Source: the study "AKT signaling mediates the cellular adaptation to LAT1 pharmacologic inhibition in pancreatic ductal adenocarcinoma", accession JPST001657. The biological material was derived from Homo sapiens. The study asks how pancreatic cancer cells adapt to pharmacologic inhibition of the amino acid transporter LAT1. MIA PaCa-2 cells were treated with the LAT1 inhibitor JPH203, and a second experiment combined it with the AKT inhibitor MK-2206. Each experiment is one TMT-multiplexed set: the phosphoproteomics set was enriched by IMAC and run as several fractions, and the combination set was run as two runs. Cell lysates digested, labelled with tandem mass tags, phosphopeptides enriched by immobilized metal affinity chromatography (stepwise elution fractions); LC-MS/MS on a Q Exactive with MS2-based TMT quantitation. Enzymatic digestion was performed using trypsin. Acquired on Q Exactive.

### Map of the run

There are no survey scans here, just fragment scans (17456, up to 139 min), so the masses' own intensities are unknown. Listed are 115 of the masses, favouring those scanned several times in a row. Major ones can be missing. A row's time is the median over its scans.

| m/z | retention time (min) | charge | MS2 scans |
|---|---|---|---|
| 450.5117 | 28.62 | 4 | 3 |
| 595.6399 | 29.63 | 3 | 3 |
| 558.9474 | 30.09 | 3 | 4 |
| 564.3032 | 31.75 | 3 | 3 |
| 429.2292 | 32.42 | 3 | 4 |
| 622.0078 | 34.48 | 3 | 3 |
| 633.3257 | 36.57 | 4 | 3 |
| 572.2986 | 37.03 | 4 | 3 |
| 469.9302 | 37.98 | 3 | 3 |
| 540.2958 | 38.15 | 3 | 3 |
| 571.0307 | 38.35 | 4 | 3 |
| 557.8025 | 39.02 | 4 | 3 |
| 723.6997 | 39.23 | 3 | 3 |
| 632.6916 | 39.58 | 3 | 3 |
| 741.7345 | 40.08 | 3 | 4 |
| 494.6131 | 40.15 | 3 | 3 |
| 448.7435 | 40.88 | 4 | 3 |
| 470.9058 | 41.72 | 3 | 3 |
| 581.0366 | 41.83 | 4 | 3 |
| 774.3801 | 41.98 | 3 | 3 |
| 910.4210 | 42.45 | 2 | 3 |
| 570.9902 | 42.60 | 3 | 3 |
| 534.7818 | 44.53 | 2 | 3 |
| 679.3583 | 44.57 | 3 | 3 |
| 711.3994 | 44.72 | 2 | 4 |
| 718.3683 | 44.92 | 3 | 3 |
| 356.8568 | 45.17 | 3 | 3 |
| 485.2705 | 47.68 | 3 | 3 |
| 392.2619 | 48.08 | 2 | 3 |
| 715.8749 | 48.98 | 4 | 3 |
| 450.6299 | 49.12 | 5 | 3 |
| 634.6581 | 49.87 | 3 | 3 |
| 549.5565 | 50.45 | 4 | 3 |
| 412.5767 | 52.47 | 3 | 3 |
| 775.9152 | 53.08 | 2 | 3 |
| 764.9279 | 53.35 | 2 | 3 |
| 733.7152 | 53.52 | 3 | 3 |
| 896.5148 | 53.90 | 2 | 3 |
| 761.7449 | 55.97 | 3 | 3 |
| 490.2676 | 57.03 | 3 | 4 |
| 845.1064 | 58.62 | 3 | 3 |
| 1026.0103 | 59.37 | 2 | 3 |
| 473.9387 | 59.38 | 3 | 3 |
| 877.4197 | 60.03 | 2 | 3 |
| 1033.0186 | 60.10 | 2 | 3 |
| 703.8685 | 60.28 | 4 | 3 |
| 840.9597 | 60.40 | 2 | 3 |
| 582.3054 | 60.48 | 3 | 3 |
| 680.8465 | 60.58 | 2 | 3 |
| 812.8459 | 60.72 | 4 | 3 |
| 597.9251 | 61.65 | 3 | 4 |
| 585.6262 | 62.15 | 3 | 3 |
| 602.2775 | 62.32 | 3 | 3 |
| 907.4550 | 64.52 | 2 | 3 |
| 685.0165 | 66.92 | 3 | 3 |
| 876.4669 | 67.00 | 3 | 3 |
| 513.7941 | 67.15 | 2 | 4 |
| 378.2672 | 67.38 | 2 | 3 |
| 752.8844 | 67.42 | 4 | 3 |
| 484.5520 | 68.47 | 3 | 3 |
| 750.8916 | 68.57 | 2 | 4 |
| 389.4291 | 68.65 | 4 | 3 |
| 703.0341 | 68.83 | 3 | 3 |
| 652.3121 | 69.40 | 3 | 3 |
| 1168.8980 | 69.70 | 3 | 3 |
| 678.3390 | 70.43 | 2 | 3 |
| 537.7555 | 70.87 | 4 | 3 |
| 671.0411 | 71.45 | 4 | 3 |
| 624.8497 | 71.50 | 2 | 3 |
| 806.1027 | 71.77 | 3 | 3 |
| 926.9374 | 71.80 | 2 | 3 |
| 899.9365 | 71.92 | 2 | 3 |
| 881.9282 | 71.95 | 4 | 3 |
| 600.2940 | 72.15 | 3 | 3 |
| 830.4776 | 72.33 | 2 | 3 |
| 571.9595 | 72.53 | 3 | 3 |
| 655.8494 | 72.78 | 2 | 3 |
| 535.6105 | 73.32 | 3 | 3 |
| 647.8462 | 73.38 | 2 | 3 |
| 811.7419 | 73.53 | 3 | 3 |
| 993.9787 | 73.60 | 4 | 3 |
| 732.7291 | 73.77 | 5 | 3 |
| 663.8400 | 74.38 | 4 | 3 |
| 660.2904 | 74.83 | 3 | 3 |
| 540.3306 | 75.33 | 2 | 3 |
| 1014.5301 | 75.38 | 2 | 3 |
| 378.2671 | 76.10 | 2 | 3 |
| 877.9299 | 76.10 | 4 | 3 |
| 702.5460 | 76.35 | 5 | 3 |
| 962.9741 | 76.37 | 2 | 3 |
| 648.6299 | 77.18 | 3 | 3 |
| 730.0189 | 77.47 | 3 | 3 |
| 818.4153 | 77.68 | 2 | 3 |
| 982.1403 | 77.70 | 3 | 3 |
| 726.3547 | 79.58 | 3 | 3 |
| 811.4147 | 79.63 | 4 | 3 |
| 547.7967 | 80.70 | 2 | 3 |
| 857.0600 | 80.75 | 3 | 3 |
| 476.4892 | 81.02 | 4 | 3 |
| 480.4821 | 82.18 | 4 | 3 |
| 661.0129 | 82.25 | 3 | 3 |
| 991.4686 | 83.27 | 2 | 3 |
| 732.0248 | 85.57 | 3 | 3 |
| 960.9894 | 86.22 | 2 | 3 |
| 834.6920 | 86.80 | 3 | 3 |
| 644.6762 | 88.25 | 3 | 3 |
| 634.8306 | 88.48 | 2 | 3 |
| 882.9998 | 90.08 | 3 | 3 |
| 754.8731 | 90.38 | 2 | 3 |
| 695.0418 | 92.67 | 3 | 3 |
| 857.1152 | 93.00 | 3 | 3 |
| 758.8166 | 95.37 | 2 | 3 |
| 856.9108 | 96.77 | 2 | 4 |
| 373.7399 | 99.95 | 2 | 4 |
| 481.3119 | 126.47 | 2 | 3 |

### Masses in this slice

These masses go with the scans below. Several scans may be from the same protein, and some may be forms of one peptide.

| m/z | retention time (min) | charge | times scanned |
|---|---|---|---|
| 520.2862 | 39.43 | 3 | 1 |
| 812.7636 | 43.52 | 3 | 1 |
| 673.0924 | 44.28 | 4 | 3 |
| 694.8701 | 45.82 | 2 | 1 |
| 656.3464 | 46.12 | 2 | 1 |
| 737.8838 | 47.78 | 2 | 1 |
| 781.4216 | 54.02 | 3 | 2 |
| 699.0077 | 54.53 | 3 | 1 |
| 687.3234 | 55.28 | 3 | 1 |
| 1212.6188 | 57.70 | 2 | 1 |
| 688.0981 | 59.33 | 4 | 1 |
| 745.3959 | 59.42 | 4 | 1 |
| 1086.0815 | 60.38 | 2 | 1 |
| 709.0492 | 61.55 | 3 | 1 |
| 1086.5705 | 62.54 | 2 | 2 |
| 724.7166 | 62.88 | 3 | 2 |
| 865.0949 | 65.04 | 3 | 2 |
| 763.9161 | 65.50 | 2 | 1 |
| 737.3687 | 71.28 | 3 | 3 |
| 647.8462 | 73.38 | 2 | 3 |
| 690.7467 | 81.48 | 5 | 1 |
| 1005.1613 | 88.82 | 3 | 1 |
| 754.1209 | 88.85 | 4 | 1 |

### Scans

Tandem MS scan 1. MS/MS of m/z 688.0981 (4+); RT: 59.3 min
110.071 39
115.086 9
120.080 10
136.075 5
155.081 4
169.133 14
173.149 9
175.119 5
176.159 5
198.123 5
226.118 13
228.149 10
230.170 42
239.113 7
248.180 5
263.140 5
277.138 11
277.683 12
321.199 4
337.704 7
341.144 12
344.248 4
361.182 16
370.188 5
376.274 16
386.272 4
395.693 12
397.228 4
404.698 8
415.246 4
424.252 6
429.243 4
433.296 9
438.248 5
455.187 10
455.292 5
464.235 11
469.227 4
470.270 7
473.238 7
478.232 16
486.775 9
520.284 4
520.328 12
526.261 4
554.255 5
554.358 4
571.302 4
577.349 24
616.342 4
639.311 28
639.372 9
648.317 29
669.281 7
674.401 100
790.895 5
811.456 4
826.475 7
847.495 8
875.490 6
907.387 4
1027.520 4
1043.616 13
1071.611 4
Fragment ions:
376.27,y1
433.30,y2
520.33,y3
577.35,y4
674.40,y5
337.70,y5++
811.46,y6
790.90,y13++
386.27,b1
277.14,b2++
370.19,b4++
397.23,y6-H2O++
455.29,b2-H3PO4
228.15,b2-H3PO4++
554.36,b3-H3PO4
277.68,b3-H3PO4++
321.20,b4-H3PO4++
361.18,b4-H2O++
404.70,b5-H2O++
875.49,b6-H3PO4
438.25,b6-H3PO4++
478.23,b6-H2O++
486.78,b7-H3PO4++
1071.61,b8-H3PO4
155.08,internal PG
198.12,internal PQ-CO
226.12,internal PQ
239.11,internal TH
341.14,internal PQD
455.19,internal PQDN
554.26,internal PQDNV
669.28,internal PQDNVD
110.07,imm(H)
120.08,imm(F)
230.17,tag ion
Ranking: {"(+229.16)-RS(+79.97)VSSFPVPQDNVDTHPGSGK(+229.16)": "98%"}
Source protein: Autophagy-related protein 16-1 (ATG16L1, Q676U5)

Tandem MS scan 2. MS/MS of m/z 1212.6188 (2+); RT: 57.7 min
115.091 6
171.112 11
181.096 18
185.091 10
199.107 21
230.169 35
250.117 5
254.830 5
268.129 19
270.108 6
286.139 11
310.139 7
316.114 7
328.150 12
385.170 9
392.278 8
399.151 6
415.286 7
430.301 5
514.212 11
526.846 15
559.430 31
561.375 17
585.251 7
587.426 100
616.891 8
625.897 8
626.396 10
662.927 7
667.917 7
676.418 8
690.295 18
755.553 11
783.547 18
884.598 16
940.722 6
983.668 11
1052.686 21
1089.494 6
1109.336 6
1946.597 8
Fragment ions:
690.30,y7
587.43,b1
783.55,b3
884.60,b4
983.67,b5
1052.69,b6-H3PO4
676.42,b9-H3PO4++
559.43,a1
755.55,a3
171.11,internal PT-CO
181.10,internal PT-H2O
185.09,internal SP
199.11,internal PT
268.13,internal PTS-H2O
286.14,internal PTS
310.14,internal PTE-H2O
316.11,internal EGE
328.15,internal PTE
385.17,internal PTEG
514.21,internal PTEGE
585.25,internal PTEGEA
230.17,tag ion
Ranking: {"(+229.16)-K(+229.16)PVTVS(+79.97)PTTPTSPTEGEAS": "90%"}
Source protein: Cytoplasmic dynein 1 light intermediate chain 1 (DYNC1LI1, Q9Y6G9)

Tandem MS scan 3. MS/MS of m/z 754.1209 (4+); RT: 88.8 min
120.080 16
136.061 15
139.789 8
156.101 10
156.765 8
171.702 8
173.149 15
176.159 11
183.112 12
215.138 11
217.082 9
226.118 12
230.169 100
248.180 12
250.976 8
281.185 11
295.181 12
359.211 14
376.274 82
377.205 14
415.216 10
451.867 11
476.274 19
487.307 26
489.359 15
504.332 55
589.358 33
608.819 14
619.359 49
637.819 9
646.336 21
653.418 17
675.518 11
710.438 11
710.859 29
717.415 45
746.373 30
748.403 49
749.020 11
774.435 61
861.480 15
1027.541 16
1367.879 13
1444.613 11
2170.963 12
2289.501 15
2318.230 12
Fragment ions:
376.27,y1
504.33,y2
619.36,y3
748.40,y4
861.48,y5
377.21,b1
476.27,b2
589.36,b3
717.42,b4
774.44,b5
487.31,y2-NH3
653.42,b4-CH4SO
710.44,b5-CH4SO
1027.54,b8-H3PO4
217.08,internal TD
226.12,internal PQ
415.22,internal VTDV
230.17,tag ion
Ranking: {"(+229.16)-M(+15.99)VIQGPSS(+79.97)PQGEAMVTDVLEDQK(+229.16)": "70%", "(+229.16)-M(+15.99)VIQGPS(+79.97)SPQGEAMVTDVLEDQK(+229.16)": "20%", "(+229.16)-M(+15.99)VIQGPSSPQGEAMVT(+79.97)DVLEDQK(+229.16)": "5%"}
The fragments leave the site open.
Source protein: TP53-binding protein 1 (TP53BP1, Q12888)

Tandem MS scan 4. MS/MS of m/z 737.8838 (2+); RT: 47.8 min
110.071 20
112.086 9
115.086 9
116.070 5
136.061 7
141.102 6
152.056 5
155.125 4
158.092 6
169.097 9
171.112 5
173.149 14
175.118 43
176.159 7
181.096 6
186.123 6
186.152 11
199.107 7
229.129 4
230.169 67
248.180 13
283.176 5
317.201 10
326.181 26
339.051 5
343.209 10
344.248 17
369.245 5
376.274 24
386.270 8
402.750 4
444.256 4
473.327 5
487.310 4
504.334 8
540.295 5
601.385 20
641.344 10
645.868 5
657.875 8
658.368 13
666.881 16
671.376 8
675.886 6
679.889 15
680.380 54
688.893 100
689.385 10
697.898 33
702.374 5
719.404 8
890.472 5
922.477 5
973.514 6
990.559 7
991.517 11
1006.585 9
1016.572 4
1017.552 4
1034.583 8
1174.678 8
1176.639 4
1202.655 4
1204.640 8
Fragment ions:
175.12,y1
343.21,y3
444.26,y4
386.27,b1
158.09,y1-NH3
229.13,y2-NH3
326.18,y3-NH3
890.47,y8-H3PO4
991.52,y9-H3PO4
719.40,b4-H3PO4
1034.58,b7-H3PO4
688.89,parent-H3PO4++
112.09,imm(R-NH3)
230.17,tag ion
Ranking: {"(+229.16)-RTYS(+79.97)LTTPAR": "60%", "(+229.16)-RTYSLT(+79.97)TPAR": "30%"}
The fragments leave the site open.
Source protein: Insulin receptor substrate 2 (IRS2, Q9Y4H2)

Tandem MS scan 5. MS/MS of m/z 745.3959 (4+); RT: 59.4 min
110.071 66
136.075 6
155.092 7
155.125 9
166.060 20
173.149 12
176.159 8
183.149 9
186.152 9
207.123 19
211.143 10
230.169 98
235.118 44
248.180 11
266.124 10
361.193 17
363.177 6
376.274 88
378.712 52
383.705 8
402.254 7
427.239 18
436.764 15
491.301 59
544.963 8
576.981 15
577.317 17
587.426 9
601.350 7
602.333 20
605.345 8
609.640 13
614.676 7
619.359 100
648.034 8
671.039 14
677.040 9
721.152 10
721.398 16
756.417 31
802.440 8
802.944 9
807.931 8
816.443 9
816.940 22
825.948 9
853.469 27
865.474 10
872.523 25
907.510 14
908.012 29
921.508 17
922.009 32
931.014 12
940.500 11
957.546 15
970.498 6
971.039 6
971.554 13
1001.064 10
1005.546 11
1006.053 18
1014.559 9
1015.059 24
Fragment ions:
376.27,y1
491.30,y2
619.36,y3
756.42,y4
378.71,y4++
853.47,y5
427.24,y5++
940.50,y6
587.43,b1
402.25,b3++
970.50,b4
609.64,b11+++
601.35,y3-H2O
602.33,y3-NH3
872.52,b4-H3PO4
436.76,b4-H3PO4++
816.44,b10-H3PO4++
921.51,b12-H3PO4++
971.04,b13-H3PO4++
1014.56,b14-H3PO4++
183.15,internal PL-CO
207.12,internal PH-CO
211.14,internal PL
235.12,internal PH
266.12,internal HQ
363.18,internal PHQ
110.07,imm(H)
230.17,tag ion
922.01,b12-H3PO4++ M+1
Ranking: {"(+229.16)-K(+229.16)SES(+79.97)PFRETEPLVSPHQDK(+229.16)": "95%"}
Source protein: Histone-lysine N-methyltransferase SETD2 (SETD2, Q9BYW2)

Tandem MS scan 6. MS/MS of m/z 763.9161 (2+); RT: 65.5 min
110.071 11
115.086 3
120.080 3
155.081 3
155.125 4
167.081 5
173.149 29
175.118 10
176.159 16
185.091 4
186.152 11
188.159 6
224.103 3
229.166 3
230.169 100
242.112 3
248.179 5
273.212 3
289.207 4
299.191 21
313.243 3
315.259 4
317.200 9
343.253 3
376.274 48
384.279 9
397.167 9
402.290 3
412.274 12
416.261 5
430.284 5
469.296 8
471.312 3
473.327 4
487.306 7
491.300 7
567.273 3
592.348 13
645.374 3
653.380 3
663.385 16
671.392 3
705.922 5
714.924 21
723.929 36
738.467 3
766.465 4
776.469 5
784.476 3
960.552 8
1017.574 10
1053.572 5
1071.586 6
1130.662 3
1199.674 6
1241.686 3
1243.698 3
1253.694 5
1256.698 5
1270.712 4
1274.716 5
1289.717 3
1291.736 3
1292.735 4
Fragment ions:
376.27,y1
491.30,y2
592.35,y3
663.39,y4
776.47,y5
960.55,y7
1017.57,y8
1130.66,y9
397.17,b1
567.27,b3
645.37,y4-H2O
412.27,b2-H3PO4
469.30,b3-H3PO4
653.38,b5-H3PO4
766.47,b6-H3PO4
1053.57,b9-H3PO4
714.92,parent-H3PO4++
224.10,internal GPS-H2O
242.11,internal GPS
230.17,tag ion
Ranking: {"(+229.16)-S(+79.97)LGPSLATDK(+229.16)": "99%"}
Source protein: Thioredoxin-related transmembrane protein 1 (TMX1, Q9H3N1)

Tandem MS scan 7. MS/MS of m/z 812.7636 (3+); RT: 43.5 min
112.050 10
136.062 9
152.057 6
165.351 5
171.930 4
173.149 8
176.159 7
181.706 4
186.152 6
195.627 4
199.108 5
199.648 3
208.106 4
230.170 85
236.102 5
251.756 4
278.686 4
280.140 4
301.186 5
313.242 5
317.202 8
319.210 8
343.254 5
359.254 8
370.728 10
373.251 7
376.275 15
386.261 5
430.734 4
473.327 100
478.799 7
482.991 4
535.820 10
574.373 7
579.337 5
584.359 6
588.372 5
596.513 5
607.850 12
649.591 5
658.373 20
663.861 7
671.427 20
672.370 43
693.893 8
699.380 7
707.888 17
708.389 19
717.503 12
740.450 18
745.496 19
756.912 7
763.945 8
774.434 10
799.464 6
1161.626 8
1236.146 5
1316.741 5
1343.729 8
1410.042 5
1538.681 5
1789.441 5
Fragment ions:
376.28,y1
473.33,y2
574.37,y3
671.43,y4
317.20,b1
745.50,b3
373.25,b3++
478.80,b5++
535.82,b6++
579.34,b7++
607.85,b8++
1343.73,b9
672.37,b9++
707.89,b10++
278.69,y3-H2O++
740.45,y5-H3PO4
370.73,y5-H3PO4++
663.86,b9-NH3++
699.38,b10-NH3++
717.50,a3
199.11,internal PT
230.17,tag ion
708.39,b10++ M+1
Ranking: {"(+229.16)-SAK(+229.16)PNNSGEAPSS(+79.97)PTPK(+229.16)": "95%"}
Source protein: DNA ligase 3 (LIG3, P49916)

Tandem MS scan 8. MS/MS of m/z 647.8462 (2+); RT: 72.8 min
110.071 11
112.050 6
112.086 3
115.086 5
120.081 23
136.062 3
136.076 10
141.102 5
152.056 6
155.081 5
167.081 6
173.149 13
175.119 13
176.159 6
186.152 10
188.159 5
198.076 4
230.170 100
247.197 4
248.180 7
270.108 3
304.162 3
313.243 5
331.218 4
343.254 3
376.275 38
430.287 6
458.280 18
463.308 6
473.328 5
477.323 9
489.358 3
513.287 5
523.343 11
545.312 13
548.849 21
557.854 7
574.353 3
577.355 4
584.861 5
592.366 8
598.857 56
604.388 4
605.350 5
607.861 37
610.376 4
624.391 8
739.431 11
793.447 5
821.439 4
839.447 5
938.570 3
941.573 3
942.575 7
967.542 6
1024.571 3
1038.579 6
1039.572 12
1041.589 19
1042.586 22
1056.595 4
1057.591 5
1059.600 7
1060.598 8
Fragment ions:
175.12,y1
458.28,b2
545.31,b3
821.44,b5
430.29,a2
112.09,imm(R-NH3)
120.08,imm(F)
230.17,tag ion
Ranking: {"(+229.16)-VESFEEVAR": "90%"}
Source protein: D-amino-acid oxidase (DAO, P14920)

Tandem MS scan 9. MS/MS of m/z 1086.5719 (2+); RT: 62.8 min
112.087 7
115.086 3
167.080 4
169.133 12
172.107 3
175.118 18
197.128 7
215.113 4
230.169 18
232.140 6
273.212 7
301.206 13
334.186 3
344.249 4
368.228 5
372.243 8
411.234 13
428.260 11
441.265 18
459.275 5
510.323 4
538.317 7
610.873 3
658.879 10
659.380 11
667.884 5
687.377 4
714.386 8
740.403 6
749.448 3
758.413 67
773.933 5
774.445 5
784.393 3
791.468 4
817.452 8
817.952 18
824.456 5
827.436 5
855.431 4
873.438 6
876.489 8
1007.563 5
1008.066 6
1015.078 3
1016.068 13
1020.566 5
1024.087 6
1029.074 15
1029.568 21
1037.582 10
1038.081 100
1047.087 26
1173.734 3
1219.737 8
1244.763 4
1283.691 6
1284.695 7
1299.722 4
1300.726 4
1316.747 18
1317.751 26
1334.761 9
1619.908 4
Fragment ions:
175.12,y1
232.14,y2
428.26,y4
687.38,y7
758.41,y8
873.44,y9
301.21,b1
372.24,b2
459.28,b3
215.11,y2-NH3
411.23,y4-NH3
740.40,y8-H2O
855.43,y9-H2O
441.27,b3-H2O
538.32,b4-H2O
791.47,b6-H2O
1316.75,b11-H3PO4
658.88,b11-H3PO4++
273.21,a1
344.25,a2
1037.58,parent-H3PO4++
112.09,imm(R-NH3)
230.17,tag ion
659.38,b11-H3PO4++ M+1
1317.75,b11-H3PO4 M+1
Ranking: {"(+229.16)-AASPPRPLLS(+79.97)N(+0.98)ASATPVGR": "90%"}
Source protein: Anillin (ANLN, Q9NQW6)

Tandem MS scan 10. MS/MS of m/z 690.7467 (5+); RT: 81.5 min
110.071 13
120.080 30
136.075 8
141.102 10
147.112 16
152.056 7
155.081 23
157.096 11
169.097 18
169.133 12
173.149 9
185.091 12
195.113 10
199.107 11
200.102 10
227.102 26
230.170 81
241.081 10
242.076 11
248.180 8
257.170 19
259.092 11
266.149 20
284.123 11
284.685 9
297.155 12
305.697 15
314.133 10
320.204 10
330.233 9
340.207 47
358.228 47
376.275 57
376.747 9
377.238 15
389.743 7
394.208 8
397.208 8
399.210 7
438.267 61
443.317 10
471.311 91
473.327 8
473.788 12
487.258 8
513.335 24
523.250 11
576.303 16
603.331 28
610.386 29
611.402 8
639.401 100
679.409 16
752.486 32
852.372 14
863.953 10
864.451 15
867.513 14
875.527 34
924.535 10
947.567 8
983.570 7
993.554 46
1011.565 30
Fragment ions:
376.28,y1
513.34,y2
257.17,y2++
610.39,y3
305.70,y3++
487.26,y6++
358.23,b1
471.31,b2
639.40,b4
752.49,b5
867.51,b6
924.54,b7
1011.57,b8
679.41,y4-H3PO4
340.21,y4-H3PO4++
389.74,y5-H3PO4++
875.53,y6-H3PO4
438.27,y6-H3PO4++
473.79,y7-H3PO4++
863.95,y14-H3PO4++
993.55,b8-H2O
330.23,a1
443.32,a2
983.57,a8
141.10,internal PA-CO
155.08,internal GP
157.10,internal SP-CO
169.10,internal PA
185.09,internal SP
195.11,internal PP
199.11,internal PE-CO
200.10,internal AQ
227.10,internal PE
241.08,internal EE-H2O
259.09,internal EE
266.15,internal PPA
284.12,internal GPE
297.16,internal PAQ
314.13,internal PES
394.21,internal PPAQ
397.21,internal PALD
523.25,internal PPAQE
110.07,imm(H)
230.17,tag ion
864.45,y14-H3PO4++ M+1
Ranking: {"(+229.16)-QLPALDGSLMGPESPPAQEEEAPVS(+79.97)PHK(+229.16)": "99%"}
Source protein: Protein KRI1 homolog (KRI1, Q8N9T8)

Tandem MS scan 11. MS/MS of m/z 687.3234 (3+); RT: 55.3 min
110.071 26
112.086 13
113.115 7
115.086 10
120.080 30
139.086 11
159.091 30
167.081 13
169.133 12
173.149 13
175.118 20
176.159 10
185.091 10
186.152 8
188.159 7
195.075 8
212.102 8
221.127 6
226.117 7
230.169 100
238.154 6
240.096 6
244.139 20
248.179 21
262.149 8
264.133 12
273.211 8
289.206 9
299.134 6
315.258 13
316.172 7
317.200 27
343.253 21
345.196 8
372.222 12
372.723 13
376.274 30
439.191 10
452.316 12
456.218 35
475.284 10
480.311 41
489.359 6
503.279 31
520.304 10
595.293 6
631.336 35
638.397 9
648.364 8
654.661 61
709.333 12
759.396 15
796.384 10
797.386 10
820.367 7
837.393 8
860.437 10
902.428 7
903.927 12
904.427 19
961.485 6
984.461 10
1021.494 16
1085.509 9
Fragment ions:
175.12,y1
317.20,b1
503.28,b2
631.34,b3
759.40,b4
860.44,b5
961.49,b6
244.14,y2-H3PO4
456.22,y4-H3PO4
289.21,a1
475.28,a2
654.66,parent-H3PO4+++
112.09,imm(R-NH3)
120.08,imm(F)
159.09,imm(W)
230.17,tag ion
Ranking: {"(+229.16)-SWQQTTFQNRPDS(+79.97)R": "99%"}
Source protein: Histone-lysine N-methyltransferase SETD2 (SETD2, Q9BYW2)

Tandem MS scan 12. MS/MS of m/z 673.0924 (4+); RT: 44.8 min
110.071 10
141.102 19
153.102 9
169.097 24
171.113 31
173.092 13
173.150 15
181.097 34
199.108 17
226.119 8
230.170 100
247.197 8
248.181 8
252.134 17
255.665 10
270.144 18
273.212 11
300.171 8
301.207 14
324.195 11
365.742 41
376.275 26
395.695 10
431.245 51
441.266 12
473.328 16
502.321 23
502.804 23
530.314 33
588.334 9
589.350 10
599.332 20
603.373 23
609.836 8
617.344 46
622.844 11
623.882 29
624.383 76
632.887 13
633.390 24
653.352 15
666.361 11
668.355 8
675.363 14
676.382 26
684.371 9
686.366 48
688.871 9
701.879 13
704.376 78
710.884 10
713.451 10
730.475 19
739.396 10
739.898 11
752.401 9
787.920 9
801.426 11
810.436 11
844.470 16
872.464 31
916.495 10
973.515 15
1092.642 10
Fragment ions:
376.28,y1
730.48,y4
365.74,y4++
431.25,b2
530.31,b3
617.34,b4
704.38,b5
801.43,b6
872.46,b7
973.52,b8
713.45,y4-NH3
588.33,y9-H3PO4++
675.36,y11-H3PO4++
710.88,y12-H3PO4++
599.33,b4-H2O
686.37,b5-H2O
502.32,a3
589.35,a4
676.38,a5
844.47,a7
252.13,internal PAT-H2O
270.14,internal PAT
230.17,tag ion
Ranking: {"(+229.16)-SNVSSPATPTASSS(+79.97)SSTTPTRK(+229.16)": "25%", "(+229.16)-SNVSSPATPTASSSS(+79.97)STTPTRK(+229.16)": "20%", "(+229.16)-SNVSSPATPTASSSSSTT(+79.97)PTRK(+229.16)": "20%", "(+229.16)-SNVSSPATPTASSSSS(+79.97)TTPTRK(+229.16)": "15%"}
The fragments leave the site open.
Source protein: TP53-binding protein 1 (TP53BP1, Q12888)

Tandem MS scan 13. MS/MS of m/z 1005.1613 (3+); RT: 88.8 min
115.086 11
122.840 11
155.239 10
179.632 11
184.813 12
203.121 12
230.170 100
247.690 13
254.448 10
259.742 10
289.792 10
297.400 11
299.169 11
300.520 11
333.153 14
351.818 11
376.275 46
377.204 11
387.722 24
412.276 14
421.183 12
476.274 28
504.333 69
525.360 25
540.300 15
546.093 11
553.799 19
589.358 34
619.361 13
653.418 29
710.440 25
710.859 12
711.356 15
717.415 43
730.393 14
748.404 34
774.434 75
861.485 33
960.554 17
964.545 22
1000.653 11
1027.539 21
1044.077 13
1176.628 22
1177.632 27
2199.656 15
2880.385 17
Fragment ions:
376.28,y1
504.33,y2
619.36,y3
748.40,y4
861.49,y5
960.55,y6
1176.63,y8
377.20,b1
476.27,b2
589.36,b3
717.42,b4
774.43,b5
730.39,y4-H2O
412.28,b2-CH4SO
525.36,b3-CH4SO
653.42,b4-CH4SO
710.44,b5-CH4SO
1027.54,b8-H3PO4
299.17,internal IQG
230.17,tag ion
1177.63,y8 M+1
Ranking: {"(+229.16)-M(+15.99)VIQGPSS(+79.97)PQGEAMVTDVLEDQK(+229.16)": "75%", "(+229.16)-M(+15.99)VIQGPS(+79.97)SPQGEAMVTDVLEDQK(+229.16)": "25%"}
The fragments leave the site open.
Source protein: TP53-binding protein 1 (TP53BP1, Q12888)

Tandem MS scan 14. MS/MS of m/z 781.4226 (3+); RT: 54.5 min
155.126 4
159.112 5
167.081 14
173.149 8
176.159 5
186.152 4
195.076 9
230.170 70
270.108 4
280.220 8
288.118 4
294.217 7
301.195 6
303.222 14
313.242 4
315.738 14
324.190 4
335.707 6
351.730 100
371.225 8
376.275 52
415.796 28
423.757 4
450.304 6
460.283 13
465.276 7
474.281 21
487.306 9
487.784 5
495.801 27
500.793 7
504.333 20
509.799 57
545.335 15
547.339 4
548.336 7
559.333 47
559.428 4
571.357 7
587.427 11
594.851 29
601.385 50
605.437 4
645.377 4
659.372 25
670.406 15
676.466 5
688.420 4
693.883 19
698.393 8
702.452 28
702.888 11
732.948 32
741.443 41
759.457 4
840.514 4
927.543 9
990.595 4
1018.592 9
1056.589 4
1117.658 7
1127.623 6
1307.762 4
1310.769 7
Fragment ions:
376.28,y1
504.33,y2
601.39,y3
301.20,y3++
688.42,y4
759.46,y5
587.43,b1
294.22,b1++
702.45,b2
351.73,b2++
423.76,b4++
474.28,b5++
1018.59,b6
509.80,b6++
1117.66,b7
559.33,b7++
594.85,b8++
659.37,b9++
487.31,y2-NH3
670.41,y4-H2O
335.71,y4-H2O++
741.44,y5-H2O
371.23,y5-H2O++
840.51,y6-H2O
927.54,y7-H3PO4
1056.59,y8-H3PO4
1127.62,y9-H3PO4
465.28,b5-H2O++
500.79,b6-H2O++
693.88,b10-H3PO4++
559.43,a1
990.60,a6
230.17,tag ion
Ranking: {"(+229.16)-K(+229.16)N(+0.98)GSTAVAES(+79.97)VASPQK(+229.16)": "90%"}
Source protein: TP53-binding protein 1 (TP53BP1, Q12888)

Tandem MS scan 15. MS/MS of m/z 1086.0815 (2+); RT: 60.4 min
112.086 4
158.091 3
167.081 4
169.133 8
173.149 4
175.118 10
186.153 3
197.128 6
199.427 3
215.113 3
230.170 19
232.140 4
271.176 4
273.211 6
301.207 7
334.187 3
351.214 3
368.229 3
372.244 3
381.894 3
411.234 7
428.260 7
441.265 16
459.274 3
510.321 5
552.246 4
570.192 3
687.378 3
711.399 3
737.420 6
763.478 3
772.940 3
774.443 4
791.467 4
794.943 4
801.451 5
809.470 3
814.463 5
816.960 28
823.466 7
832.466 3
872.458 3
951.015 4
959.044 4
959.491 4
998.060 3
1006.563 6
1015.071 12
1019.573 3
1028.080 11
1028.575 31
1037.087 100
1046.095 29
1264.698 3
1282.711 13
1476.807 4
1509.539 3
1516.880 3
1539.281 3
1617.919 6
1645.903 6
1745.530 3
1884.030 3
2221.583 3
Relative to scan 9, the neutral mass is about 0.98 Da lighter. The peaks in common include that scan's b1, b2, y1, y2, y4 and y7. Moved by the same mass: that scan's y9 to 872.46.
Fragment ions:
175.12,y1
232.14,y2
428.26,y4
687.38,y7
872.46,y9
959.49,y10
1282.71,y13
816.96,y16++
301.21,b1
372.24,b2
158.09,y1-NH3
215.11,y2-NH3
411.23,y4-NH3
1264.70,y13-H2O
711.40,y14-NH3++
441.27,b3-H3PO4
791.47,b6-H3PO4
737.42,b13-H3PO4++
772.94,b14-H3PO4++
823.47,b15-H3PO4++
273.21,a1
1037.09,parent-H3PO4++
169.13,internal PV-CO
197.13,internal PV
351.21,internal PPR
112.09,imm(R-NH3)
230.17,tag ion
Ranking: {"(+229.16)-AAS(+79.97)PPRPLLSNASATPVGR": "99%"}
Source protein: Anillin (ANLN, Q9NQW6)

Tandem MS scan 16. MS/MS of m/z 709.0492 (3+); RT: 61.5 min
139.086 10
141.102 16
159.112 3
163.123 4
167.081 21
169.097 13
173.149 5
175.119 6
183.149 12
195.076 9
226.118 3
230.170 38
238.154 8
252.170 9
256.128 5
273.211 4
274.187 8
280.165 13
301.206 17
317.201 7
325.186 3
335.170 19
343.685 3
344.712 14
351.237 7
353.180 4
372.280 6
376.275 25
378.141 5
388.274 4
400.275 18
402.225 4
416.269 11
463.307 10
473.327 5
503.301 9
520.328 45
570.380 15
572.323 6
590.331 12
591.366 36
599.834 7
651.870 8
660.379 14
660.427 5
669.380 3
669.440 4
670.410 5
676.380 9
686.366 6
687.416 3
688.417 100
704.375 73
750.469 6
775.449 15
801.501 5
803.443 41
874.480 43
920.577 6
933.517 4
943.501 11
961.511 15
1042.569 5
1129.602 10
Fragment ions:
376.28,y1
463.31,y2
520.33,y3
591.37,y4
688.42,y5
344.71,y5++
801.50,y6
317.20,b1
416.27,b2
503.30,b3
590.33,b4
704.38,b5
803.44,b6
874.48,b7
961.51,b8
670.41,y5-H2O
572.32,b4-H2O
686.37,b5-H2O
943.50,b8-H2O
1042.57,b9-H2O
1129.60,b10-H3PO4
388.27,a2
676.38,a5
775.45,a6
933.52,a8
141.10,internal PA-CO
169.10,internal PA
226.12,internal PAG
378.14,internal S(+79.97)PI
230.17,tag ion
Ranking: {"(+229.16)-SVSSNVASVS(+79.97)PIPAGSK(+229.16)": "99%"}
Source protein: Cytoplasmic dynein 1 light intermediate chain 1 (DYNC1LI1, Q9Y6G9)

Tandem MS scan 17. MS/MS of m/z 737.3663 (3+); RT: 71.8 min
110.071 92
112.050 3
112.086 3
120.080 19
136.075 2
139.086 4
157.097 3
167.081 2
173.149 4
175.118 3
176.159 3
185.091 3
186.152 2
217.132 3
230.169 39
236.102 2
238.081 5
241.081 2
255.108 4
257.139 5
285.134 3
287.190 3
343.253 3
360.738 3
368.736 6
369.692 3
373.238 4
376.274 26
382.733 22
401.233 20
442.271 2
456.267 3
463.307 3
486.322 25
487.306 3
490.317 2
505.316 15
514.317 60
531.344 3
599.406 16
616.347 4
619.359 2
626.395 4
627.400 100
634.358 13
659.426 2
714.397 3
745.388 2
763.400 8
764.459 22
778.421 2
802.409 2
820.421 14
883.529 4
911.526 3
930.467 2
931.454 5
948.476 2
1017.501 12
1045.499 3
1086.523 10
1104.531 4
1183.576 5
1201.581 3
Fragment ions:
376.27,y1
505.32,y2
634.36,y3
763.40,y4
820.42,y5
948.48,y6
287.19,b1
401.23,b2
514.32,b3
627.40,b4
764.46,b5
382.73,b5++
911.53,b6
456.27,b6++
487.31,y2-H2O
616.35,y3-H2O
745.39,y4-H2O
802.41,y5-H2O
930.47,y6-H2O
931.45,y6-NH3
1017.50,y7-H3PO4
1104.53,y8-H3PO4
1201.58,y9-H3PO4
373.24,a2
486.32,a3
599.41,a4
883.53,a6
157.10,internal PS-CO
167.08,internal PS-H2O
185.09,internal PS
257.14,internal HF-CO
285.13,internal HF
110.07,imm(H)
120.08,imm(F)
230.17,tag ion
Ranking: {"(+229.16)-GNLLHFPSS(+79.97)QGEEEK(+229.16)": "80%", "(+229.16)-GNLLHFPS(+79.97)SQGEEEK(+229.16)": "20%"}
The fragments leave the site open.
Source protein: TP53-binding protein 1 (TP53BP1, Q12888)

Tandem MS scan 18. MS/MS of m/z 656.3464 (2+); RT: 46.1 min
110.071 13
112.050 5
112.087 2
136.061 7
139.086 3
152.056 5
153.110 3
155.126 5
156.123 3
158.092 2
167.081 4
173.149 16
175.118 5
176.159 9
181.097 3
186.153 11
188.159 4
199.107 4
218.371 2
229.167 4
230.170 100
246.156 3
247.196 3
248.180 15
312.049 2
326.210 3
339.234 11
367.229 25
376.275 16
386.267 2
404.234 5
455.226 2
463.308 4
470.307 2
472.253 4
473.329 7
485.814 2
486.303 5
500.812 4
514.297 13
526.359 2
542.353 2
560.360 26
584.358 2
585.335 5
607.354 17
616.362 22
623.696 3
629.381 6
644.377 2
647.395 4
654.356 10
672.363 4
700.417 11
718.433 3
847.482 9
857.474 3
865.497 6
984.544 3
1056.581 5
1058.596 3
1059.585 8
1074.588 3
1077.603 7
Fragment ions:
376.28,y1
463.31,y2
560.36,y3
367.23,b1
514.30,b2
585.34,b3
542.35,y3-H2O
629.38,y4-H3PO4
700.42,y5-H3PO4
847.48,y6-H3PO4
654.36,b4-H3PO4
339.23,a1
486.30,a2
607.35,parent-H3PO4++
110.07,imm(H)
230.17,tag ion
Ranking: {"(+229.16)-HFAS(+79.97)PSK(+229.16)": "99%"}
Source protein: Transcription factor IIIA (GTF3A, Q92664)

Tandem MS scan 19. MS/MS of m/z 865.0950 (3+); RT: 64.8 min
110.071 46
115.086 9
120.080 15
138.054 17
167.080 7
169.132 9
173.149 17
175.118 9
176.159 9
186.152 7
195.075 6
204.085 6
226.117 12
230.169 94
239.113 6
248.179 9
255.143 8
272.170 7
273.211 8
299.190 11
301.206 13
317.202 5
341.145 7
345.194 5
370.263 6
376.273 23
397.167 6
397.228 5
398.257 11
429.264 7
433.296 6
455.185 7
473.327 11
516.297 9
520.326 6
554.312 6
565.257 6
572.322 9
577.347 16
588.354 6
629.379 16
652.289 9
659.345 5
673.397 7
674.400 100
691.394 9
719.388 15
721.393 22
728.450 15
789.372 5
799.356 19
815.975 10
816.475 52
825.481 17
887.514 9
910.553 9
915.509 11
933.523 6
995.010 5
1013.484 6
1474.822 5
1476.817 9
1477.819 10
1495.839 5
Compared with scan 1, the neutral mass is about 156.10 Da lighter. Recurring here: scan 1's y1, y2, y3, y4 and y5.
Fragment ions:
376.27,y1
433.30,y2
520.33,y3
577.35,y4
674.40,y5
397.17,b1
1013.48,b7
397.23,y6-H2O++
398.26,b2-H3PO4
565.26,b3-H2O
572.32,b4-H3PO4
652.29,b4-H2O
719.39,b5-H3PO4
799.36,b5-H2O
915.51,b7-H3PO4
341.15,internal PQD
455.19,internal PQDN
110.07,imm(H)
120.08,imm(F)
230.17,tag ion
Ranking: {"(+229.16)-S(+79.97)VSSFPVPQDNVDTHPGSGK(+229.16)": "90%", "(+229.16)-SVS(+79.97)SFPVPQDNVDTHPGSGK(+229.16)": "5%"}
The fragments leave the site open.
Source protein: Autophagy-related protein 16-1 (ATG16L1, Q676U5)

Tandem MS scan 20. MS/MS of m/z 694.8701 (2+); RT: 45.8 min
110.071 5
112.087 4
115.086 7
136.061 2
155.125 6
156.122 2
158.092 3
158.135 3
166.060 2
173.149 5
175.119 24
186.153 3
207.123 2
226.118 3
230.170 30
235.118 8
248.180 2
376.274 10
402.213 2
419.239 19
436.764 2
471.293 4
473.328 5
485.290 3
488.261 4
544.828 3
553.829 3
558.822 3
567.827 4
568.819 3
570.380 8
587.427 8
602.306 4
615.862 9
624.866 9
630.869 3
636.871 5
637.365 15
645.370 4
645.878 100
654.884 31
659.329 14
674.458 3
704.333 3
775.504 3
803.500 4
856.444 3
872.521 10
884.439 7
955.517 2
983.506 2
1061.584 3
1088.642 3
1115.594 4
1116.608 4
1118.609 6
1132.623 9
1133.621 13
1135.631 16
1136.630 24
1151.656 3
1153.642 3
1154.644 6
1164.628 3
Fragment ions:
175.12,y1
419.24,y3
587.43,b1
674.46,b2
803.50,b3
158.09,y1-NH3
402.21,y3-NH3
488.26,y4-H3PO4
704.33,y6-H3PO4
872.52,b4-H3PO4
436.76,b4-H3PO4++
485.29,b5-H3PO4++
558.82,b6-H3PO4++
775.50,a3
645.88,parent-H3PO4++
112.09,imm(R-NH3)
230.17,tag ion
Ranking: {"(+229.16)-K(+229.16)SES(+79.97)PFR": "99%"}
Source protein: Histone-lysine N-methyltransferase SETD2 (SETD2, Q9BYW2)

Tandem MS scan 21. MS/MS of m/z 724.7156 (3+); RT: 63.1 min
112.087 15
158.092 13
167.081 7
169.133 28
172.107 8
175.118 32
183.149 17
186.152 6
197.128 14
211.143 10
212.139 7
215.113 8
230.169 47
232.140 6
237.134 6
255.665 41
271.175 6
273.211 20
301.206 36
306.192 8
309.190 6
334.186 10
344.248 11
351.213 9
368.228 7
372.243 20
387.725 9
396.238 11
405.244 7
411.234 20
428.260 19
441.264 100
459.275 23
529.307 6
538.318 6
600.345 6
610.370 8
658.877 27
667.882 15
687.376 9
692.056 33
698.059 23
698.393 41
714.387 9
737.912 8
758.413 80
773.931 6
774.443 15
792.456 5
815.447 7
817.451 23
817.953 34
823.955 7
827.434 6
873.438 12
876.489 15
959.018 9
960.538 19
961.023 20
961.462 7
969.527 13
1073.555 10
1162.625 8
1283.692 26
The same neutral mass as scan 9, in a different charge state and at about the same time. Recurring here: scan 9's b2, b3, y1, y2, y4, y7, y8 and y9.
Fragment ions:
175.12,y1
232.14,y2
428.26,y4
529.31,y5
600.35,y6
687.38,y7
758.41,y8
873.44,y9
301.21,b1
372.24,b2
459.28,b3
405.24,b6++
158.09,y1-NH3
215.11,y2-NH3
411.23,y4-NH3
441.26,b3-H2O
538.32,b4-H2O
792.46,b6-NH3
396.24,b6-H2O++
658.88,b11-H3PO4++
737.91,b13-H3PO4++
823.96,b15-H3PO4++
273.21,a1
344.25,a2
692.06,parent-H3PO4+++
169.13,internal PV-CO
183.15,internal PL-CO
197.13,internal PV
211.14,internal PL
351.21,internal PPR
112.09,imm(R-NH3)
230.17,tag ion
Ranking: {"(+229.16)-AASPPRPLLS(+79.97)N(+0.98)ASATPVGR": "90%"}
Source protein: Anillin (ANLN, Q9NQW6)

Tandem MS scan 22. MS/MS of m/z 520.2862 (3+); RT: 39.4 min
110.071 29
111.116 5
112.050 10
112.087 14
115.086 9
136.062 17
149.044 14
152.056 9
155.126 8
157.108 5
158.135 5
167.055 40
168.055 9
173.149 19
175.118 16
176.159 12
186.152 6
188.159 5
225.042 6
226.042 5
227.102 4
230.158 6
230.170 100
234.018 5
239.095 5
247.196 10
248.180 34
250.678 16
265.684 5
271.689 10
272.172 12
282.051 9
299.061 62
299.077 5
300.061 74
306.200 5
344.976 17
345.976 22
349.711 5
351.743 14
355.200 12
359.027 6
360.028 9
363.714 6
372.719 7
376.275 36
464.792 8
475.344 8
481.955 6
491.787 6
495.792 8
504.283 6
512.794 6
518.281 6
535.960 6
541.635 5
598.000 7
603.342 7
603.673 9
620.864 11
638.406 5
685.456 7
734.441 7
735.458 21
Fragment ions:
376.28,y1
475.34,y2
638.41,y3
735.46,y4
271.69,b2++
306.20,b3-H3PO4++
363.71,b4-H3PO4++
112.09,imm(R-NH3)
230.17,tag ion
Ranking: {"(+229.16)-RRS(+79.97)DPYVK(+229.16)": "85%"}
Source protein: Synaptotagmin-like protein 1 (SYTL1, Q8IYJ3)

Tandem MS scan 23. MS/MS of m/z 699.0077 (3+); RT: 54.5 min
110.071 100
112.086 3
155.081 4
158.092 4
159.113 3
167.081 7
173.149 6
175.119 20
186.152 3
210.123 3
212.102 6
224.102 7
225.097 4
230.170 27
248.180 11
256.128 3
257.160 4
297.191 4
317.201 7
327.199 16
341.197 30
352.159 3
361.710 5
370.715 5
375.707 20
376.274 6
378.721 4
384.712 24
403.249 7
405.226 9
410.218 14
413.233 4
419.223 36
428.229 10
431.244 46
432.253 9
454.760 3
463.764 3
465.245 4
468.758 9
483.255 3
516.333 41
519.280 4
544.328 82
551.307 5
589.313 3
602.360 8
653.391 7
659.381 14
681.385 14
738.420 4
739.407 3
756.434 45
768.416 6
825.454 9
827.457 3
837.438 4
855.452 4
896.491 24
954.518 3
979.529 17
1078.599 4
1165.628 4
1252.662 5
Fragment ions:
175.12,y1
432.25,y4
602.36,y6
659.38,y7
756.43,y8
378.72,y8++
317.20,b1
431.24,b2
544.33,b3
681.39,b4
341.20,b4++
768.42,b5
384.71,b5++
855.45,b6
428.23,b6++
954.52,b7
158.09,y1-NH3
257.16,y2-NH3
738.42,y8-H2O
739.41,y8-NH3
825.45,y9-H3PO4
896.49,y10-H3PO4
413.23,b2-H2O
375.71,b5-H2O++
837.44,b6-H2O
419.22,b6-H2O++
468.76,b7-H2O++
403.25,a2
516.33,a3
653.39,a4
827.46,a6
155.08,internal PG
212.10,internal PGG
225.10,internal HS
483.26,internal PGGLSA
110.07,imm(H)
112.09,imm(R-NH3)
230.17,tag ion
Ranking: {"(+229.16)-SNIHSSVM(+15.99)AS(+79.97)PGGLSAVR": "90%"}
Source protein: Anillin (ANLN, Q9NQW6)

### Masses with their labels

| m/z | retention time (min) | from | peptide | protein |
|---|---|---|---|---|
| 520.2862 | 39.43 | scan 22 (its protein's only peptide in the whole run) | (+229.16)-RRS(+79.97)DPYVK(+229.16) | SYTL1 (rests on one peptide) |
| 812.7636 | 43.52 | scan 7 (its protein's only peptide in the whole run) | (+229.16)-SAK(+229.16)PNNSGEAPSS(+79.97)PTPK(+229.16) | LIG3 (rests on one peptide) |
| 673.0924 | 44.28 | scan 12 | (+229.16)-SNVSSPATPTASSS(+79.97)SSTTPTRK(+229.16) (site uncertain) | TP53BP1 |
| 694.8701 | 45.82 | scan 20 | (+229.16)-K(+229.16)SES(+79.97)PFR | SETD2 |
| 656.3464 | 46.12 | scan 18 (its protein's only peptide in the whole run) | (+229.16)-HFAS(+79.97)PSK(+229.16) | GTF3A (rests on one peptide) |
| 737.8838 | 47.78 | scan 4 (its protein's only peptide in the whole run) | (+229.16)-RTYS(+79.97)LTTPAR (site uncertain) | IRS2 (rests on one peptide) |
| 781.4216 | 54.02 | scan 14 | (+229.16)-K(+229.16)N(+0.98)GSTAVAES(+79.97)VASPQK(+229.16) | TP53BP1 |
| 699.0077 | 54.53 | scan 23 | (+229.16)-SNIHSSVM(+15.99)AS(+79.97)PGGLSAVR | ANLN |
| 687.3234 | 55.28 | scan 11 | (+229.16)-SWQQTTFQNRPDS(+79.97)R | SETD2 |
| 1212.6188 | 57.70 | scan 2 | (+229.16)-K(+229.16)PVTVS(+79.97)PTTPTSPTEGEAS | DYNC1LI1 |
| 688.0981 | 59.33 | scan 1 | (+229.16)-RS(+79.97)VSSFPVPQDNVDTHPGSGK(+229.16) | ATG16L1 |
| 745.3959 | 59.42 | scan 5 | (+229.16)-K(+229.16)SES(+79.97)PFRETEPLVSPHQDK(+229.16) | SETD2 |
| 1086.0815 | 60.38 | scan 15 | (+229.16)-AAS(+79.97)PPRPLLSNASATPVGR | ANLN |
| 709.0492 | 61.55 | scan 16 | (+229.16)-SVSSNVASVS(+79.97)PIPAGSK(+229.16) | DYNC1LI1 |
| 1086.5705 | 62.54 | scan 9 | (+229.16)-AASPPRPLLS(+79.97)N(+0.98)ASATPVGR | ANLN |
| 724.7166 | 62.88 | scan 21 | (+229.16)-AASPPRPLLS(+79.97)N(+0.98)ASATPVGR | ANLN |
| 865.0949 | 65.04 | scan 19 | (+229.16)-S(+79.97)VSSFPVPQDNVDTHPGSGK(+229.16) (site uncertain) | ATG16L1 |
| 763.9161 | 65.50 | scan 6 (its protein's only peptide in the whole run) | (+229.16)-S(+79.97)LGPSLATDK(+229.16) | TMX1 (rests on one peptide) |
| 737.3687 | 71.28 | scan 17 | (+229.16)-GNLLHFPSS(+79.97)QGEEEK(+229.16) (site uncertain) | TP53BP1 |
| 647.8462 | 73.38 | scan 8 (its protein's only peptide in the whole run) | (+229.16)-VESFEEVAR | DAO (rests on one peptide) |
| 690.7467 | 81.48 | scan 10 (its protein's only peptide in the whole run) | (+229.16)-QLPALDGSLMGPESPPAQEEEAPVS(+79.97)PHK(+229.16) | KRI1 (rests on one peptide) |
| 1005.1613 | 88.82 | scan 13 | (+229.16)-M(+15.99)VIQGPSS(+79.97)PQGEAMVTDVLEDQK(+229.16) (site uncertain) | TP53BP1 |
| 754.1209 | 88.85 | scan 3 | (+229.16)-M(+15.99)VIQGPSS(+79.97)PQGEAMVTDVLEDQK(+229.16) (site uncertain) | TP53BP1 |

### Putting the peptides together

- Scans 1 and 19: 2 peptides of Autophagy-related protein 16-1 (ATG16L1, Q676U5). These scans cover residues 286-306 of its 607 residues.
- Scans 2 and 16: 2 peptides of Cytoplasmic dynein 1 light intermediate chain 1 (DYNC1LI1, Q9Y6G9). These scans cover residues 412-428 and 505-523 of its 523 residues.
- Scans 3, 12, 13, 14 and 17: 4 peptides of TP53-binding protein 1 (TP53BP1, Q12888). These scans cover residues 1016-1031, 1060-1074, 1107-1129 and 1631-1652 of its 1972 residues.
- Scans 5, 11 and 20: 3 peptides of Histone-lysine N-methyltransferase SETD2 (SETD2, Q9BYW2). These scans cover residues 741-759 and 1216-1229 of its 2564 residues.
- Scans 9, 15, 21 and 23: 2 peptides of Anillin (ANLN, Q9NQW6). These scans cover residues 180-198 and 918-935 of its 1124 residues.